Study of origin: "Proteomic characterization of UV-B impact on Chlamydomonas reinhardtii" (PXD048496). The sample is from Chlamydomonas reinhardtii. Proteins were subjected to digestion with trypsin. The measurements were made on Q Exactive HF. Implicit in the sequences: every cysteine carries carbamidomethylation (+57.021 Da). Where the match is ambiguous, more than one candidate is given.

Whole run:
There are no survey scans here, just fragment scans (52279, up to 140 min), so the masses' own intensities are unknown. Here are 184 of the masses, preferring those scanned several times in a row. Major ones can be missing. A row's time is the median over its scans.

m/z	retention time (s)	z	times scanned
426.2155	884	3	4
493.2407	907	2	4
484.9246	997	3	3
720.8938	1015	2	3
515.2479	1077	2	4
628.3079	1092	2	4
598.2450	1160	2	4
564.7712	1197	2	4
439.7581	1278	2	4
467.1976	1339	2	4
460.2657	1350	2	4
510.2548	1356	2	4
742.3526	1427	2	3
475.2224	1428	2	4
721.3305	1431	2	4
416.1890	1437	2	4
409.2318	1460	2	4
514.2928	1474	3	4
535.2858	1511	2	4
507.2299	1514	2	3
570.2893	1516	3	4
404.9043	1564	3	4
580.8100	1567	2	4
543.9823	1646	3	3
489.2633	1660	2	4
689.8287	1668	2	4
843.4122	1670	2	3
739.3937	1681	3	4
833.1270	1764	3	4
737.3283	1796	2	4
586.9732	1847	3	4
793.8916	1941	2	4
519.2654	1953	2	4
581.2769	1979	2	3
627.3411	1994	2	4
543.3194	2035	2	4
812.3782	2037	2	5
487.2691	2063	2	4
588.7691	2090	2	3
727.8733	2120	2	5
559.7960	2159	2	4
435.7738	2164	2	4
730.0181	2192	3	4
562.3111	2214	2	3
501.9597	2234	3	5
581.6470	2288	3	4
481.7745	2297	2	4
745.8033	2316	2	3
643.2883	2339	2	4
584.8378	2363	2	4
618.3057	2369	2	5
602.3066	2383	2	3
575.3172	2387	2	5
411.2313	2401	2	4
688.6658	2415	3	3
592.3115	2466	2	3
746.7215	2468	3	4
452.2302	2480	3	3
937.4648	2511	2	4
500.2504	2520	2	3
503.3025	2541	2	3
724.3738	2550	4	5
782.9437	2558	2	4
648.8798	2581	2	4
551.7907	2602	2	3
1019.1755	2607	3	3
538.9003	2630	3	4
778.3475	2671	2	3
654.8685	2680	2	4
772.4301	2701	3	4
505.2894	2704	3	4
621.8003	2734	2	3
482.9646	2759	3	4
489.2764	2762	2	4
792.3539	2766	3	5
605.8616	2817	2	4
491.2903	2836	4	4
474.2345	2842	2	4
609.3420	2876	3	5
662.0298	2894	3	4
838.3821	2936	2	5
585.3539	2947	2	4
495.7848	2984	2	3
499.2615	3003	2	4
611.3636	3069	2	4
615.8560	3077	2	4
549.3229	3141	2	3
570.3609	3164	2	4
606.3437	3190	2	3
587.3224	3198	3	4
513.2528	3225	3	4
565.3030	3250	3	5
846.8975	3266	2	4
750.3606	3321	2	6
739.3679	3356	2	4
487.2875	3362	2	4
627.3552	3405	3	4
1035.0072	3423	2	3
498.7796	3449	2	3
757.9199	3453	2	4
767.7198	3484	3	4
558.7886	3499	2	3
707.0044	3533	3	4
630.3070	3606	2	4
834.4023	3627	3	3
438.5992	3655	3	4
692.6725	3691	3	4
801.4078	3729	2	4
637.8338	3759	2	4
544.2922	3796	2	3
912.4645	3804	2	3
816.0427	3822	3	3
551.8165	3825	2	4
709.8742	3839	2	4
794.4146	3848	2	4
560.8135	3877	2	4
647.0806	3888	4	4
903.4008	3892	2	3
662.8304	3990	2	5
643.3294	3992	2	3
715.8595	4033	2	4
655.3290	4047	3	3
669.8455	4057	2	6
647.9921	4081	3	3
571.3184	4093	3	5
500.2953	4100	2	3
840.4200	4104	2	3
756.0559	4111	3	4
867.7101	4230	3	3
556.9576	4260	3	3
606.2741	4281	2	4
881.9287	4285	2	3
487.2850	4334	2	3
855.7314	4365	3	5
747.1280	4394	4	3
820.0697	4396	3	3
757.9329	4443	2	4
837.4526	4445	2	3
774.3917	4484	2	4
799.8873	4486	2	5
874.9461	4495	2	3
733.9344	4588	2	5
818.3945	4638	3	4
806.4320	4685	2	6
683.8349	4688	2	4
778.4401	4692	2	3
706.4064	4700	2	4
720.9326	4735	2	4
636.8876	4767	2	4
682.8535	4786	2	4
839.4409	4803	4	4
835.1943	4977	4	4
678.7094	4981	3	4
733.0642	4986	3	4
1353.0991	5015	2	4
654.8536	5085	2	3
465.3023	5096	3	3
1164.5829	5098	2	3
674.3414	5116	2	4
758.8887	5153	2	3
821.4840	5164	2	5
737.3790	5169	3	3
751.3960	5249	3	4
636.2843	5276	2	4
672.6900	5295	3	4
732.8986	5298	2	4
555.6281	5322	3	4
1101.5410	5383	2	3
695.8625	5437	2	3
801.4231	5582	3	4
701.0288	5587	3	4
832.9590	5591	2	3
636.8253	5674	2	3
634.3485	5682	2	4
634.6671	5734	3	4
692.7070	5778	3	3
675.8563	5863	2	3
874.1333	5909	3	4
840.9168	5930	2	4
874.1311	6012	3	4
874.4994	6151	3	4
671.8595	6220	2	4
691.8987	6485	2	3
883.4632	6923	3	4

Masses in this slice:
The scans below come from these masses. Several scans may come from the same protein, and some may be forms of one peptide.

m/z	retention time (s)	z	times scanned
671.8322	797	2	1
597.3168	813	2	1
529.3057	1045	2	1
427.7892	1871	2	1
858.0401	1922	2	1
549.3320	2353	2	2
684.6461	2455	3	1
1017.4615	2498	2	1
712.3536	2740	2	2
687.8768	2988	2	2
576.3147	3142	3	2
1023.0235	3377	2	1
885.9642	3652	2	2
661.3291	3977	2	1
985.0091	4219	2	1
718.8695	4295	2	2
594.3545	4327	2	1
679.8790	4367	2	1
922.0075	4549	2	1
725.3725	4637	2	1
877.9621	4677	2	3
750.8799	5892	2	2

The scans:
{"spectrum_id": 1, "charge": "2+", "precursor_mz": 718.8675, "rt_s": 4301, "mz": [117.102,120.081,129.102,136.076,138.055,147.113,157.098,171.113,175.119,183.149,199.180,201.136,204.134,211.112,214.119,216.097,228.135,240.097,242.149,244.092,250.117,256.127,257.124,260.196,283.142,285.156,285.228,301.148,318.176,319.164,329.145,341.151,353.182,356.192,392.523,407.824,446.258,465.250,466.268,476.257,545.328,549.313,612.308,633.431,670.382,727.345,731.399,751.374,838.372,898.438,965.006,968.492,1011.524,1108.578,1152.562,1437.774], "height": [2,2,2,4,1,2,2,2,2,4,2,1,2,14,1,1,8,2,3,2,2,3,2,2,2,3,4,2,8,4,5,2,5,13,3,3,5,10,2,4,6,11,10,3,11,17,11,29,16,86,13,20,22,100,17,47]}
Assigned peaks:
175.119: y1 +R
549.313: y4 +NLF
751.374: y6 +SD
898.438: y7 +F
1011.524: y8 +L
1108.578: y9 +P
612.308: y10^2 +D
157.098: b2 +VG
214.119: b3 +G
329.145: b4 +D
129.102: a2
301.148: a4
228.135: int. NL
120.081: immonium F
Sequence: VGGDPLFSDNLFR [high, 90%]

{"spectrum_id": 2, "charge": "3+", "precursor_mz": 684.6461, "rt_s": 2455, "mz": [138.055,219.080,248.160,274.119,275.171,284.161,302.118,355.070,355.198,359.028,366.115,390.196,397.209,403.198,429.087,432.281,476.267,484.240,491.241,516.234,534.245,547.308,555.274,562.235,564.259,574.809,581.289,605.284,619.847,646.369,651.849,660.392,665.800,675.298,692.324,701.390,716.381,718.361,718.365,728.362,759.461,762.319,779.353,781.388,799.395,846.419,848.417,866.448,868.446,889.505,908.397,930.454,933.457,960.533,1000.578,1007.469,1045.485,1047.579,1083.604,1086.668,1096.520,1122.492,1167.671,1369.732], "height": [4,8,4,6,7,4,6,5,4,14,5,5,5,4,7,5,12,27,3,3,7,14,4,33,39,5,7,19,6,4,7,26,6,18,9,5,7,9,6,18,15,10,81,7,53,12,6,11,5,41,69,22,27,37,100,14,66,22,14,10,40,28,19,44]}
Assigned peaks:
275.171: y3 +GAK
390.196: y4 +D
564.259: y6 +SS
692.324: y7 +Q
779.353: y8 +S
908.397: y9 +E
1007.469: y10 +V
1122.492: y11 +D
284.161: b3 +SPV
355.198: b4 +A
484.240: b5 +E
581.289: b6 +P
728.362: b7 +F
799.395: b8 +A
930.454: b9 +M
1045.485: b10 +D
274.119: y6-17^2
675.298: y7-17
762.319: y8-17
781.388: b8-18
397.209: int. PVAE
562.235: int. PFAMD
Sequence: SPVAEPFAMDVESQSSDGAK [very high, 99%]

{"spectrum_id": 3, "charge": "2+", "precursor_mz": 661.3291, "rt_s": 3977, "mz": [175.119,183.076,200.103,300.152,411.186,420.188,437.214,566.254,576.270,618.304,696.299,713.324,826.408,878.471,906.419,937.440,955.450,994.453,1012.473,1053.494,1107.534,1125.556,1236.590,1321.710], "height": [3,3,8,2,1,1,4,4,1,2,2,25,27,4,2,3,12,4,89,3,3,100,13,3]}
Assigned peaks: no ion series assigned
Sequence: not identified

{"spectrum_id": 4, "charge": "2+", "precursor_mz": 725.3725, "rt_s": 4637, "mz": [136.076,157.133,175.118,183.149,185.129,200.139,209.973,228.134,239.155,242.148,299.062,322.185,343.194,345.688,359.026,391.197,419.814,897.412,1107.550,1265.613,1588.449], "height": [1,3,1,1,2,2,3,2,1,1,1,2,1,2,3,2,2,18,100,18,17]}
Assigned peaks:
175.118: y1 +R
897.412: y7
1107.550: y9 +PL
1265.613: y11 +GT
185.129: b2 +AL
242.148: b3 +G
343.194: b4 +T
157.133: a2
Sequence: ALGTPLSFDELMR [high, 90%]

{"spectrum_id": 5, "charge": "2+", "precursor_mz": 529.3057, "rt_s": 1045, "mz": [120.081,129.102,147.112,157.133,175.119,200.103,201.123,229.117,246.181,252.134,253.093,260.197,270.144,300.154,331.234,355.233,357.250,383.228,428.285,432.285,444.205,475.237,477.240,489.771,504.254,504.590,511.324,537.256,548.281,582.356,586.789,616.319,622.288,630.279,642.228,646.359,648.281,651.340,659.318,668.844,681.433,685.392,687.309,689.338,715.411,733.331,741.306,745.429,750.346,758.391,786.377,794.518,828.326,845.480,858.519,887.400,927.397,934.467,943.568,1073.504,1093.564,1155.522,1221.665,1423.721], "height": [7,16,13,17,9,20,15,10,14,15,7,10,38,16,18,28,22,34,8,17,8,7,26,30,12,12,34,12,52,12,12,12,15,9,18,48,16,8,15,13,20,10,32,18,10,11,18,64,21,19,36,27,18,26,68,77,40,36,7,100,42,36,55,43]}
Assigned peaks:
147.112: y1 +K
260.197: y2 +I
357.250: y3 +P
428.285: y4 +A
646.359: y6 +AM[Oxidation]
745.429: y7 +V
858.519: y8 +L
200.103: b2 +AQ
129.102: y1-18
511.324: y5-64
681.433: y7-64
794.518: y8-64
Sequence: AQLVAM[Oxidation]APIK [very high, 99%]

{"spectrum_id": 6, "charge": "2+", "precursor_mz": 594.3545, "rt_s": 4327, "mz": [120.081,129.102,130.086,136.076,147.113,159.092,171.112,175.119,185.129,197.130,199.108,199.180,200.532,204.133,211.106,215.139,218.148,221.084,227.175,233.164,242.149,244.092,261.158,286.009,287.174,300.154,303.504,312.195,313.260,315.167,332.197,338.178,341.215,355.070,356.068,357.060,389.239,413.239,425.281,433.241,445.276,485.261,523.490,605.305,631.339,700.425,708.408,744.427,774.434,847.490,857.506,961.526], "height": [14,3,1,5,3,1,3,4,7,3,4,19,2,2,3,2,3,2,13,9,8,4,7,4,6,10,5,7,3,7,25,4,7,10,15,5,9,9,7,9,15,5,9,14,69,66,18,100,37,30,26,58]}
Assigned peaks:
147.113: y1 +K
389.239: y3 +LE
700.425: y6 +PTI
847.490: y7 +F
961.526: y8 +N
227.175: b2 +LL
341.215: b3 +N
129.102: y1-18
130.086: y1-17
199.180: a2
120.081: immonium F
Sequence: LLNFPTILEK [very high, 98%]
Further peaks fit a co-eluting peptide: LAFLLGELQGK (2+, m/z 594.85): b2 185.129, y2 204.133, b3 332.197, y4 445.276, y6 631.339, b7 744.427, y8 857.506

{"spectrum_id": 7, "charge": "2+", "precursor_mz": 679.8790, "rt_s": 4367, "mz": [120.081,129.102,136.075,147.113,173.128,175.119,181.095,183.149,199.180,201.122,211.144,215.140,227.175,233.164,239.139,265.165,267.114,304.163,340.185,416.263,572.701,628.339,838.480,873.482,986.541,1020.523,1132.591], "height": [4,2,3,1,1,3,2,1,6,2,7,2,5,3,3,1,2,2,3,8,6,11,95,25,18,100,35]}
Assigned peaks:
175.119: y1 +R
416.263: y4 +ALG
628.339: y6 +PD
838.480: y8 +PL
1132.591: y10 +YM
227.175: b2 +II
199.180: a2
183.149: int. PL-28
211.144: int. PL
136.075: immonium Y
Sequence: IIYMPLPDALGR [high, 90%]

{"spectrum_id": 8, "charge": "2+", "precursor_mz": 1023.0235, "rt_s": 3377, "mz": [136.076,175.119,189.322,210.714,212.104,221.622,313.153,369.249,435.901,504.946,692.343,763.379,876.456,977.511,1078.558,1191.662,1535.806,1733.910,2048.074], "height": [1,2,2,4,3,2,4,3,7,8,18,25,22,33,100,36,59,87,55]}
Assigned peaks:
175.119: y1 +R
692.343: y8
763.379: y9 +A
876.456: y10 +L
977.511: y11 +T
1078.558: y12 +T
1191.662: y13 +I
1535.806: y16 +TNE
Sequence: ALNPNTNEITTLAGGGAAGFR [high, 90%]

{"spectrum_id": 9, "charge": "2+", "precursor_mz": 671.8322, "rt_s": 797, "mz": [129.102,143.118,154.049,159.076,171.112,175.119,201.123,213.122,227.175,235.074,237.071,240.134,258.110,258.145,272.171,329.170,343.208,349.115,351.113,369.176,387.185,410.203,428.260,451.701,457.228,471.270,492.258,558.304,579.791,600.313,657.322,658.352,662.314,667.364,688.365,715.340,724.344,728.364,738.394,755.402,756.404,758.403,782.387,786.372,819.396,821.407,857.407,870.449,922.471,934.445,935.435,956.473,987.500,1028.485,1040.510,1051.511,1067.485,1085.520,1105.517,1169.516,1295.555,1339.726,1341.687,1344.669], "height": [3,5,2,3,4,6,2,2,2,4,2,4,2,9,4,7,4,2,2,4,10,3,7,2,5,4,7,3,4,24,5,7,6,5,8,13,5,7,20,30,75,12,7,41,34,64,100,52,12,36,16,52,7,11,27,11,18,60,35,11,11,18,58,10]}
Assigned peaks:
175.119: y1 +R
272.171: y2 +P
343.208: y3 +A
600.313: y5 +QE
715.340: y6 +D
786.372: y7 +A
857.407: y8 +A
956.473: y9 +V
1085.520: y10 +E
159.076: b2 +SA
258.145: b3 +V
387.185: b4 +E
240.134: b3-18
369.176: b4-18
258.110: int. AAD
Sequence: SAVEVAADQEAPR [very high, 98%]

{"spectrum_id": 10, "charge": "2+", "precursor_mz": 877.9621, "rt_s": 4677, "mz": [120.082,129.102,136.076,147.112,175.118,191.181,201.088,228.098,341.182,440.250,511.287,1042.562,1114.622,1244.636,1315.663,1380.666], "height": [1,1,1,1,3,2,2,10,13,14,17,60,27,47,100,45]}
Assigned peaks:
175.118: y1 +R
1042.562: y8
1244.636: y10 +MA
1315.663: y11 +A
228.098: b2 +[Formyl]-AQ
341.182: b3 +L
440.250: b4 +V
511.287: b5 +A
Sequence: [Formyl]-AQLVAMAPIKDEWVR [low, 40%]; or none of these [low, 60%]

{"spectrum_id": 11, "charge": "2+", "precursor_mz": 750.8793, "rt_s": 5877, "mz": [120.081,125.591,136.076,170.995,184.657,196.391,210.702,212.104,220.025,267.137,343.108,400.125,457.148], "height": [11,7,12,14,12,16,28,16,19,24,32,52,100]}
Assigned peaks: no ion series assigned
Sequence: no reliable match

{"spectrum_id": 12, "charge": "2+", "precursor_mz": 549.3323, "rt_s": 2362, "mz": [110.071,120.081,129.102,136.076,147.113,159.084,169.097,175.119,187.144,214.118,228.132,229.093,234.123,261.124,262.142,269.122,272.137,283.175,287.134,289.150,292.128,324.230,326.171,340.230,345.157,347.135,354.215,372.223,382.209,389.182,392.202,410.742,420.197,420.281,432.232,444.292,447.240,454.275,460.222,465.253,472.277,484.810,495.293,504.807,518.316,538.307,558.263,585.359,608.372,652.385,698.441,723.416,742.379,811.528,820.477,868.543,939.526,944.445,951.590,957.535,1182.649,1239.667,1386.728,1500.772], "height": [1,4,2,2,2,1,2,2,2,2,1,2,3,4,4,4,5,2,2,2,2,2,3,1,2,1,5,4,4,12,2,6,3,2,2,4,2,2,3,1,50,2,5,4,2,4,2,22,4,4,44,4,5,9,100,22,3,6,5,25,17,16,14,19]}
Assigned peaks:
147.113: y1 +K
262.142: y2 +D
472.277: y4 +PI
585.359: y5 +I
698.441: y6 +I
811.528: y7 +I
868.543: y8 +G
287.134: b4
129.102: y1-18
951.590: y9-18
504.807: y10-18^2
269.122: b4-18
382.209: b5-18
495.293: b6-18
608.372: b7-18
324.230: int. IIP
326.171: int. PID
Sequence: AGTGIIIPIDK [very high, 99%]

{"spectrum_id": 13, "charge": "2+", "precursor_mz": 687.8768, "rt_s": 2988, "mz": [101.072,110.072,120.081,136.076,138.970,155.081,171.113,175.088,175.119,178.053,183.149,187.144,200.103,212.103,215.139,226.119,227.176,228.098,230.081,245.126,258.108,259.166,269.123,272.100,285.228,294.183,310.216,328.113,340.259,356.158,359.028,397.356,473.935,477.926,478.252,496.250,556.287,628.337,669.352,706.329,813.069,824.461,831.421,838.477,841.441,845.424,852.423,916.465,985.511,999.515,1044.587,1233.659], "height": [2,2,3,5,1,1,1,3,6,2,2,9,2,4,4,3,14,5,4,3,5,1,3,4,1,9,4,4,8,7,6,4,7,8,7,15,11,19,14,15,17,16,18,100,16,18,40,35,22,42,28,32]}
Compared with scan 7, this peptide measures about 16.00 Da heavier. Recurring here: that scan's b2, y1, y6 and y8.
Assigned peaks:
175.119: y1 +R
628.337: y6
838.477: y8 +PL
985.511: y9 +M[Oxidation]
227.176: b2 +II
136.076: immonium Y
Sequence: IIYM[Oxidation]PLPDALGR [high, 90%]

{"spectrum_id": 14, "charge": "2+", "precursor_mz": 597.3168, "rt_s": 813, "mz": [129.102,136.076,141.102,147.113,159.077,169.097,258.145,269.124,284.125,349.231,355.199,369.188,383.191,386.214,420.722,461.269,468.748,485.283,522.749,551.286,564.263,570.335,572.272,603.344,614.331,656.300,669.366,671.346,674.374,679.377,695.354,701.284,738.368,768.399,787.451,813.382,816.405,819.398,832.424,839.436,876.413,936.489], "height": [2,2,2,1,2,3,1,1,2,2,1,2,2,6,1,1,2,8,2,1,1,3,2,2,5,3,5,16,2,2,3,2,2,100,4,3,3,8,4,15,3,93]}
Assigned peaks:
386.214: y3 +PNR
485.283: y4 +V
614.331: y5 +E
671.346: y6 +G
768.399: y7 +P
839.436: y8 +A
936.489: y9 +P
468.748: y9^2
159.077: b2 +SA
258.145: b3 +V
355.199: b4 +P
369.188: y3-17
141.102: int. PA-28
169.097: int. PA
284.125: int. PGE
383.191: int. PGEV
551.286: int. PAPGEV
Sequence: SAVPAPGEVPNR [very high, 99%]

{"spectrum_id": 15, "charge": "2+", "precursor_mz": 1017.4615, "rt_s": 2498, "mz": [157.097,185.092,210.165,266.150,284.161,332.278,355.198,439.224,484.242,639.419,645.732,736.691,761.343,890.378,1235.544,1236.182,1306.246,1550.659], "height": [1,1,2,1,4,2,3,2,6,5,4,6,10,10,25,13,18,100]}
Assigned peaks:
761.343: y8
890.378: y9 +E
185.092: b2 +SP
284.161: b3 +V
355.198: b4 +A
484.242: b5 +E
266.150: b3-18
157.097: a2
Sequence: SPVAEPFAMDVESQSSD[Dehydrated]GAK [very low, 20%]; or SPVAEPFAMDVES[Dehydrated]QSSDGAK [very low, 5%]; or SPVAEPFAMDVESQS[Dehydrated]SDGAK [very low, 5%]; or SPVAEPFAMDVESQSS[Dehydrated]DGAK [very low, 5%]; or none of these [moderate, 65%]
The site of the modification is ambiguous.

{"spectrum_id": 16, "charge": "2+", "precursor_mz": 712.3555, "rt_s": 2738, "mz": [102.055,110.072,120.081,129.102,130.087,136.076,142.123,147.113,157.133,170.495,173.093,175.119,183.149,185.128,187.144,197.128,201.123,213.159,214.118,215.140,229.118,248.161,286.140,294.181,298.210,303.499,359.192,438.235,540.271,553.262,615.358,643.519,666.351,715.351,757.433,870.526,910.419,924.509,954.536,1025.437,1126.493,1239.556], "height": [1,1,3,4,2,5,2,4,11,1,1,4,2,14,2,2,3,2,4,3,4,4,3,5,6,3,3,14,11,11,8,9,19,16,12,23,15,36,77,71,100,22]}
Assigned peaks:
147.113: y1 +K
294.181: y2 +F
438.235: y4 +GS
553.262: y5 +D
666.351: y6 +L
910.419: y8 +ED
1025.437: y9 +D
1126.493: y10 +T
185.128: b2 +AL
298.210: b3 +L
129.102: y1-18
130.087: y1-17
157.133: a2
187.144: int. LT-28
197.128: int. LT-18
201.123: int. DL-28
215.140: int. LT
229.118: int. DL
286.140: int. LDG
102.055: immonium E
120.081: immonium F
Sequence: ALLTDEDLDGSFK [high, 90%]

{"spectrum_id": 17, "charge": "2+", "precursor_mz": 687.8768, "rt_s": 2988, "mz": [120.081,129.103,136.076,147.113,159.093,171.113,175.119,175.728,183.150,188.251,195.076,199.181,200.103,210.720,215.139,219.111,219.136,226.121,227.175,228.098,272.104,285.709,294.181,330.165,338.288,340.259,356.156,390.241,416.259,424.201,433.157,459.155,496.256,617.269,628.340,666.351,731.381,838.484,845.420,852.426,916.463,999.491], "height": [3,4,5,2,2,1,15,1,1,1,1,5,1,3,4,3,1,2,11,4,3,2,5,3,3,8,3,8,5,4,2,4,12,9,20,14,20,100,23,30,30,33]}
The same precursor as scan 13 and at about the same time. Shared peaks include that scan's b2, y1, y6 and y8.
Assigned peaks:
175.119: y1 +R
416.259: y4 +ALG
628.340: y6 +PD
838.484: y8 +PL
227.175: b2 +II
390.241: b3 +Y
199.181: a2
171.113: int. LG
136.076: immonium Y
Sequence: IIYM[Oxidation]PLPDALGR [very high, 99%]

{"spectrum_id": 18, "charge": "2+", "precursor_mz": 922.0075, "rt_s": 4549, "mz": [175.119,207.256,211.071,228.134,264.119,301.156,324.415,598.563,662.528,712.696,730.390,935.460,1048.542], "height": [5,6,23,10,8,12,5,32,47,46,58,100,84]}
Assigned peaks:
175.119: y1 +R
935.460: y9
1048.542: y10 +I
228.134: b2 +NI
Sequence: NIVINQIIFPESVGGSR [high, 90%]

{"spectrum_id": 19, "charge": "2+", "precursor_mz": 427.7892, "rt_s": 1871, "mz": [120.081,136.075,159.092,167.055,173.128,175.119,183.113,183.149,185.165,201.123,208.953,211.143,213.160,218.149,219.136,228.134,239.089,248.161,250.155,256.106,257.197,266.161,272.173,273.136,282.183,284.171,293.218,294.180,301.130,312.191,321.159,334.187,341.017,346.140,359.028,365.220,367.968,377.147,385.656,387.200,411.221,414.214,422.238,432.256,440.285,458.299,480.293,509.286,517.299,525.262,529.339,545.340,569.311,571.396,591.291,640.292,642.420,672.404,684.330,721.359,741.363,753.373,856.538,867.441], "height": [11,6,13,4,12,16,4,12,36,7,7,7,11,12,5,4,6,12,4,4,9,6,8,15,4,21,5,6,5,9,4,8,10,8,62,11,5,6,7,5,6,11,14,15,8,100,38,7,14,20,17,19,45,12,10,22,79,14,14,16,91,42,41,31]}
Assigned peaks:
248.161: y2 +TK
458.299: y4 +PL
529.339: y5 +A
642.420: y6 +L
213.160: b2 +LV
440.285: y4-18
185.165: a2
282.183: int. LAP
294.180: int. PLT-18
312.191: int. PLT
Sequence: LVLAPLTK [high, 95%]

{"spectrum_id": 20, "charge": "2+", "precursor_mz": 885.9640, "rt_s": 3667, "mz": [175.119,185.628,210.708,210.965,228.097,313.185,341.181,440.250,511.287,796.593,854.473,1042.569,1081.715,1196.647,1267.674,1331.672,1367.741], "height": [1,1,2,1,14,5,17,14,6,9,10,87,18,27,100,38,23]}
Assigned peaks:
175.119: y1 +R
1042.569: y8
1331.672: y11 +AM[Oxidation]A
228.097: b2 +[Formyl]-AQ
341.181: b3 +L
440.250: b4 +V
511.287: b5 +A
1196.647: y10-64
1267.674: y11-64
313.185: a3
Sequence: [Formyl]-AQLVAM[Oxidation]APIKDEWVR [very low, 35%]; or none of these [moderate, 65%]

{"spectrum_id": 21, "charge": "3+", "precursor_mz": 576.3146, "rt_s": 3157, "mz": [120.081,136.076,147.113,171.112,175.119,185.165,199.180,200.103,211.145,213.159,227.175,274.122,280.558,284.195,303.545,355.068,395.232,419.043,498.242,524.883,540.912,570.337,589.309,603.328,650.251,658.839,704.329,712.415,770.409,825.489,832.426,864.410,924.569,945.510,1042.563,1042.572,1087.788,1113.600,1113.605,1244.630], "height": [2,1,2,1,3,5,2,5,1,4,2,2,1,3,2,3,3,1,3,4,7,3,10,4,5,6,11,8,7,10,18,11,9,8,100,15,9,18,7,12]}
Assigned peaks:
175.119: y1 +R
589.309: y4 +EWV
704.329: y5 +D
832.426: y6 +K
945.510: y7 +I
1042.572: y8 +P
1113.605: y9 +A
1244.630: y10 +M
200.103: b2 +AQ
395.232: b4-17
274.122: int. AMA
284.195: int. LVA
Sequence: AQLVAMAPIKDEWVR [very high, 99%]

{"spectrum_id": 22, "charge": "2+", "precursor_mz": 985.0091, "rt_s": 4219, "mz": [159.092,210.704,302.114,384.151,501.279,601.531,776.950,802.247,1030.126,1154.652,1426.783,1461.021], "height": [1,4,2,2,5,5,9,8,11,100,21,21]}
Assigned peaks:
501.279: y5
1154.652: y12
1426.783: y15 +NSA
302.114: int. DW
159.092: immonium W
Sequence: GADWLNSAPLTLTGAPASAR [low, 60%]; or none of these [low, 40%]

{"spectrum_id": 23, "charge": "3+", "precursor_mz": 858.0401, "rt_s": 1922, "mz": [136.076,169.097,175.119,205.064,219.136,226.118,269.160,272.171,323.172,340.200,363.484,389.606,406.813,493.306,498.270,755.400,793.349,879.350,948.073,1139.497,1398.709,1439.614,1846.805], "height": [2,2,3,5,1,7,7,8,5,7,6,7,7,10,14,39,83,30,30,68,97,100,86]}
Assigned peaks:
175.119: y1 +R
1139.497: y10
1439.614: y12 +YH
1846.805: y15 +PFY
226.118: b3 +AGP
169.097: int. PA
136.076: immonium Y
Sequence: AGPAAADGDPFYYHTTDMSTEQAR [low, 60%]; or none of these [low, 40%]

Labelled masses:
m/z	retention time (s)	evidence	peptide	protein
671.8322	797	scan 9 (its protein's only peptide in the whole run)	SAVEVAADQEAPR	Uncharacterized protein (A8IYU7) (rests on one peptide)
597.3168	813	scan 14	SAVPAPGEVPNR	AAA+ ATPase domain-containing protein (A0A2K3DLF7)
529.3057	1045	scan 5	AQLVAM[Oxidation]APIK	GPR1/FUN34/yaaH family protein (A8IQG4)
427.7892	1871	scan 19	LVLAPLTK	tRNA-dihydrouridine(47) synthase [NAD(P)(+)] (A0A2K3D9C3)
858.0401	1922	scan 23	AGPAAADGDPFYYHTTDMSTEQAR (uncertain)	AAA+ ATPase domain-containing protein (A0A2K3DLF7), if the peptide is right
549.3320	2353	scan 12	AGTGIIIPIDK	FAS1 domain-containing protein (A0A2K3DP33)
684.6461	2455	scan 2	SPVAEPFAMDVESQSSDGAK	GPR1/FUN34/yaaH family protein (A8IQG4)
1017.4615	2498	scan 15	SPVAEPFAMDVESQSSD[Dehydrated]GAK (only a guess)	GPR1/FUN34/yaaH family protein (A8IQG4), if the peptide is right
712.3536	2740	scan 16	ALLTDEDLDGSFK	Uncharacterized protein (A0A2K3DTW7)
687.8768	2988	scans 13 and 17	IIYM[Oxidation]PLPDALGR	AAA+ ATPase domain-containing protein (A0A2K3DLF7)
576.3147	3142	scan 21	AQLVAMAPIKDEWVR	GPR1/FUN34/yaaH family protein (A8IQG4)
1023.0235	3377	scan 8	ALNPNTNEITTLAGGGAAGFR	Thioredoxin domain-containing protein (A0A2K3D0R0)
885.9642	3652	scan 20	[Formyl]-AQLVAM[Oxidation]APIKDEWVR (only a guess)	GPR1/FUN34/yaaH family protein (A8IQG4), if the peptide is right
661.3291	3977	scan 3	no label	-
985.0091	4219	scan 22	GADWLNSAPLTLTGAPASAR (uncertain)	Thioredoxin domain-containing protein (A0A2K3D0R0), if the peptide is right
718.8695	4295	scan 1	VGGDPLFSDNLFR	Thioredoxin domain-containing protein (A0A2K3D0R0)
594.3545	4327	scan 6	LLNFPTILEK	ARSA2
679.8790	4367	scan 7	IIYMPLPDALGR	AAA+ ATPase domain-containing protein (A0A2K3DLF7)
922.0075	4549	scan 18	NIVINQIIFPESVGGSR	ARSA2
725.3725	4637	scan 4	ALGTPLSFDELMR	AAA+ ATPase domain-containing protein (A0A2K3DLF7)
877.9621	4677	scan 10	[Formyl]-AQLVAMAPIKDEWVR (only a guess)	GPR1/FUN34/yaaH family protein (A8IQG4), if the peptide is right
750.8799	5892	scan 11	no label	-

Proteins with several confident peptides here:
- Scans 1 and 8: 2 peptides of Thioredoxin domain-containing protein (CHLRE_13g586050v5, A0A2K3D0R0). These scans cover residues 469-481 and 521-541 of its 783 residues. Scan 22 may belong here too.
- Scans 2, 5 and 21: 3 peptides of GPR1/FUN34/yaaH family protein (CHLRE_17g700750v5, A8IQG4). These scans cover residues 2-21 and 24-38 of its 223 residues. Scans 10, 15 and 20 may belong here too.
- Scans 4, 7, 13, 14 and 17: 3 peptides of AAA+ ATPase domain-containing protein (CHLRE_07g352350v5, A0A2K3DLF7). These scans cover residues 180-204 and 635-646 of its 1058 residues. Scan 23 may belong here too.
- Scans 6 and 18: 2 peptides of ATPase ARSA2 (ARSA2, A8IXB8). These scans cover residues 153-162 and 258-274 of its 362 residues.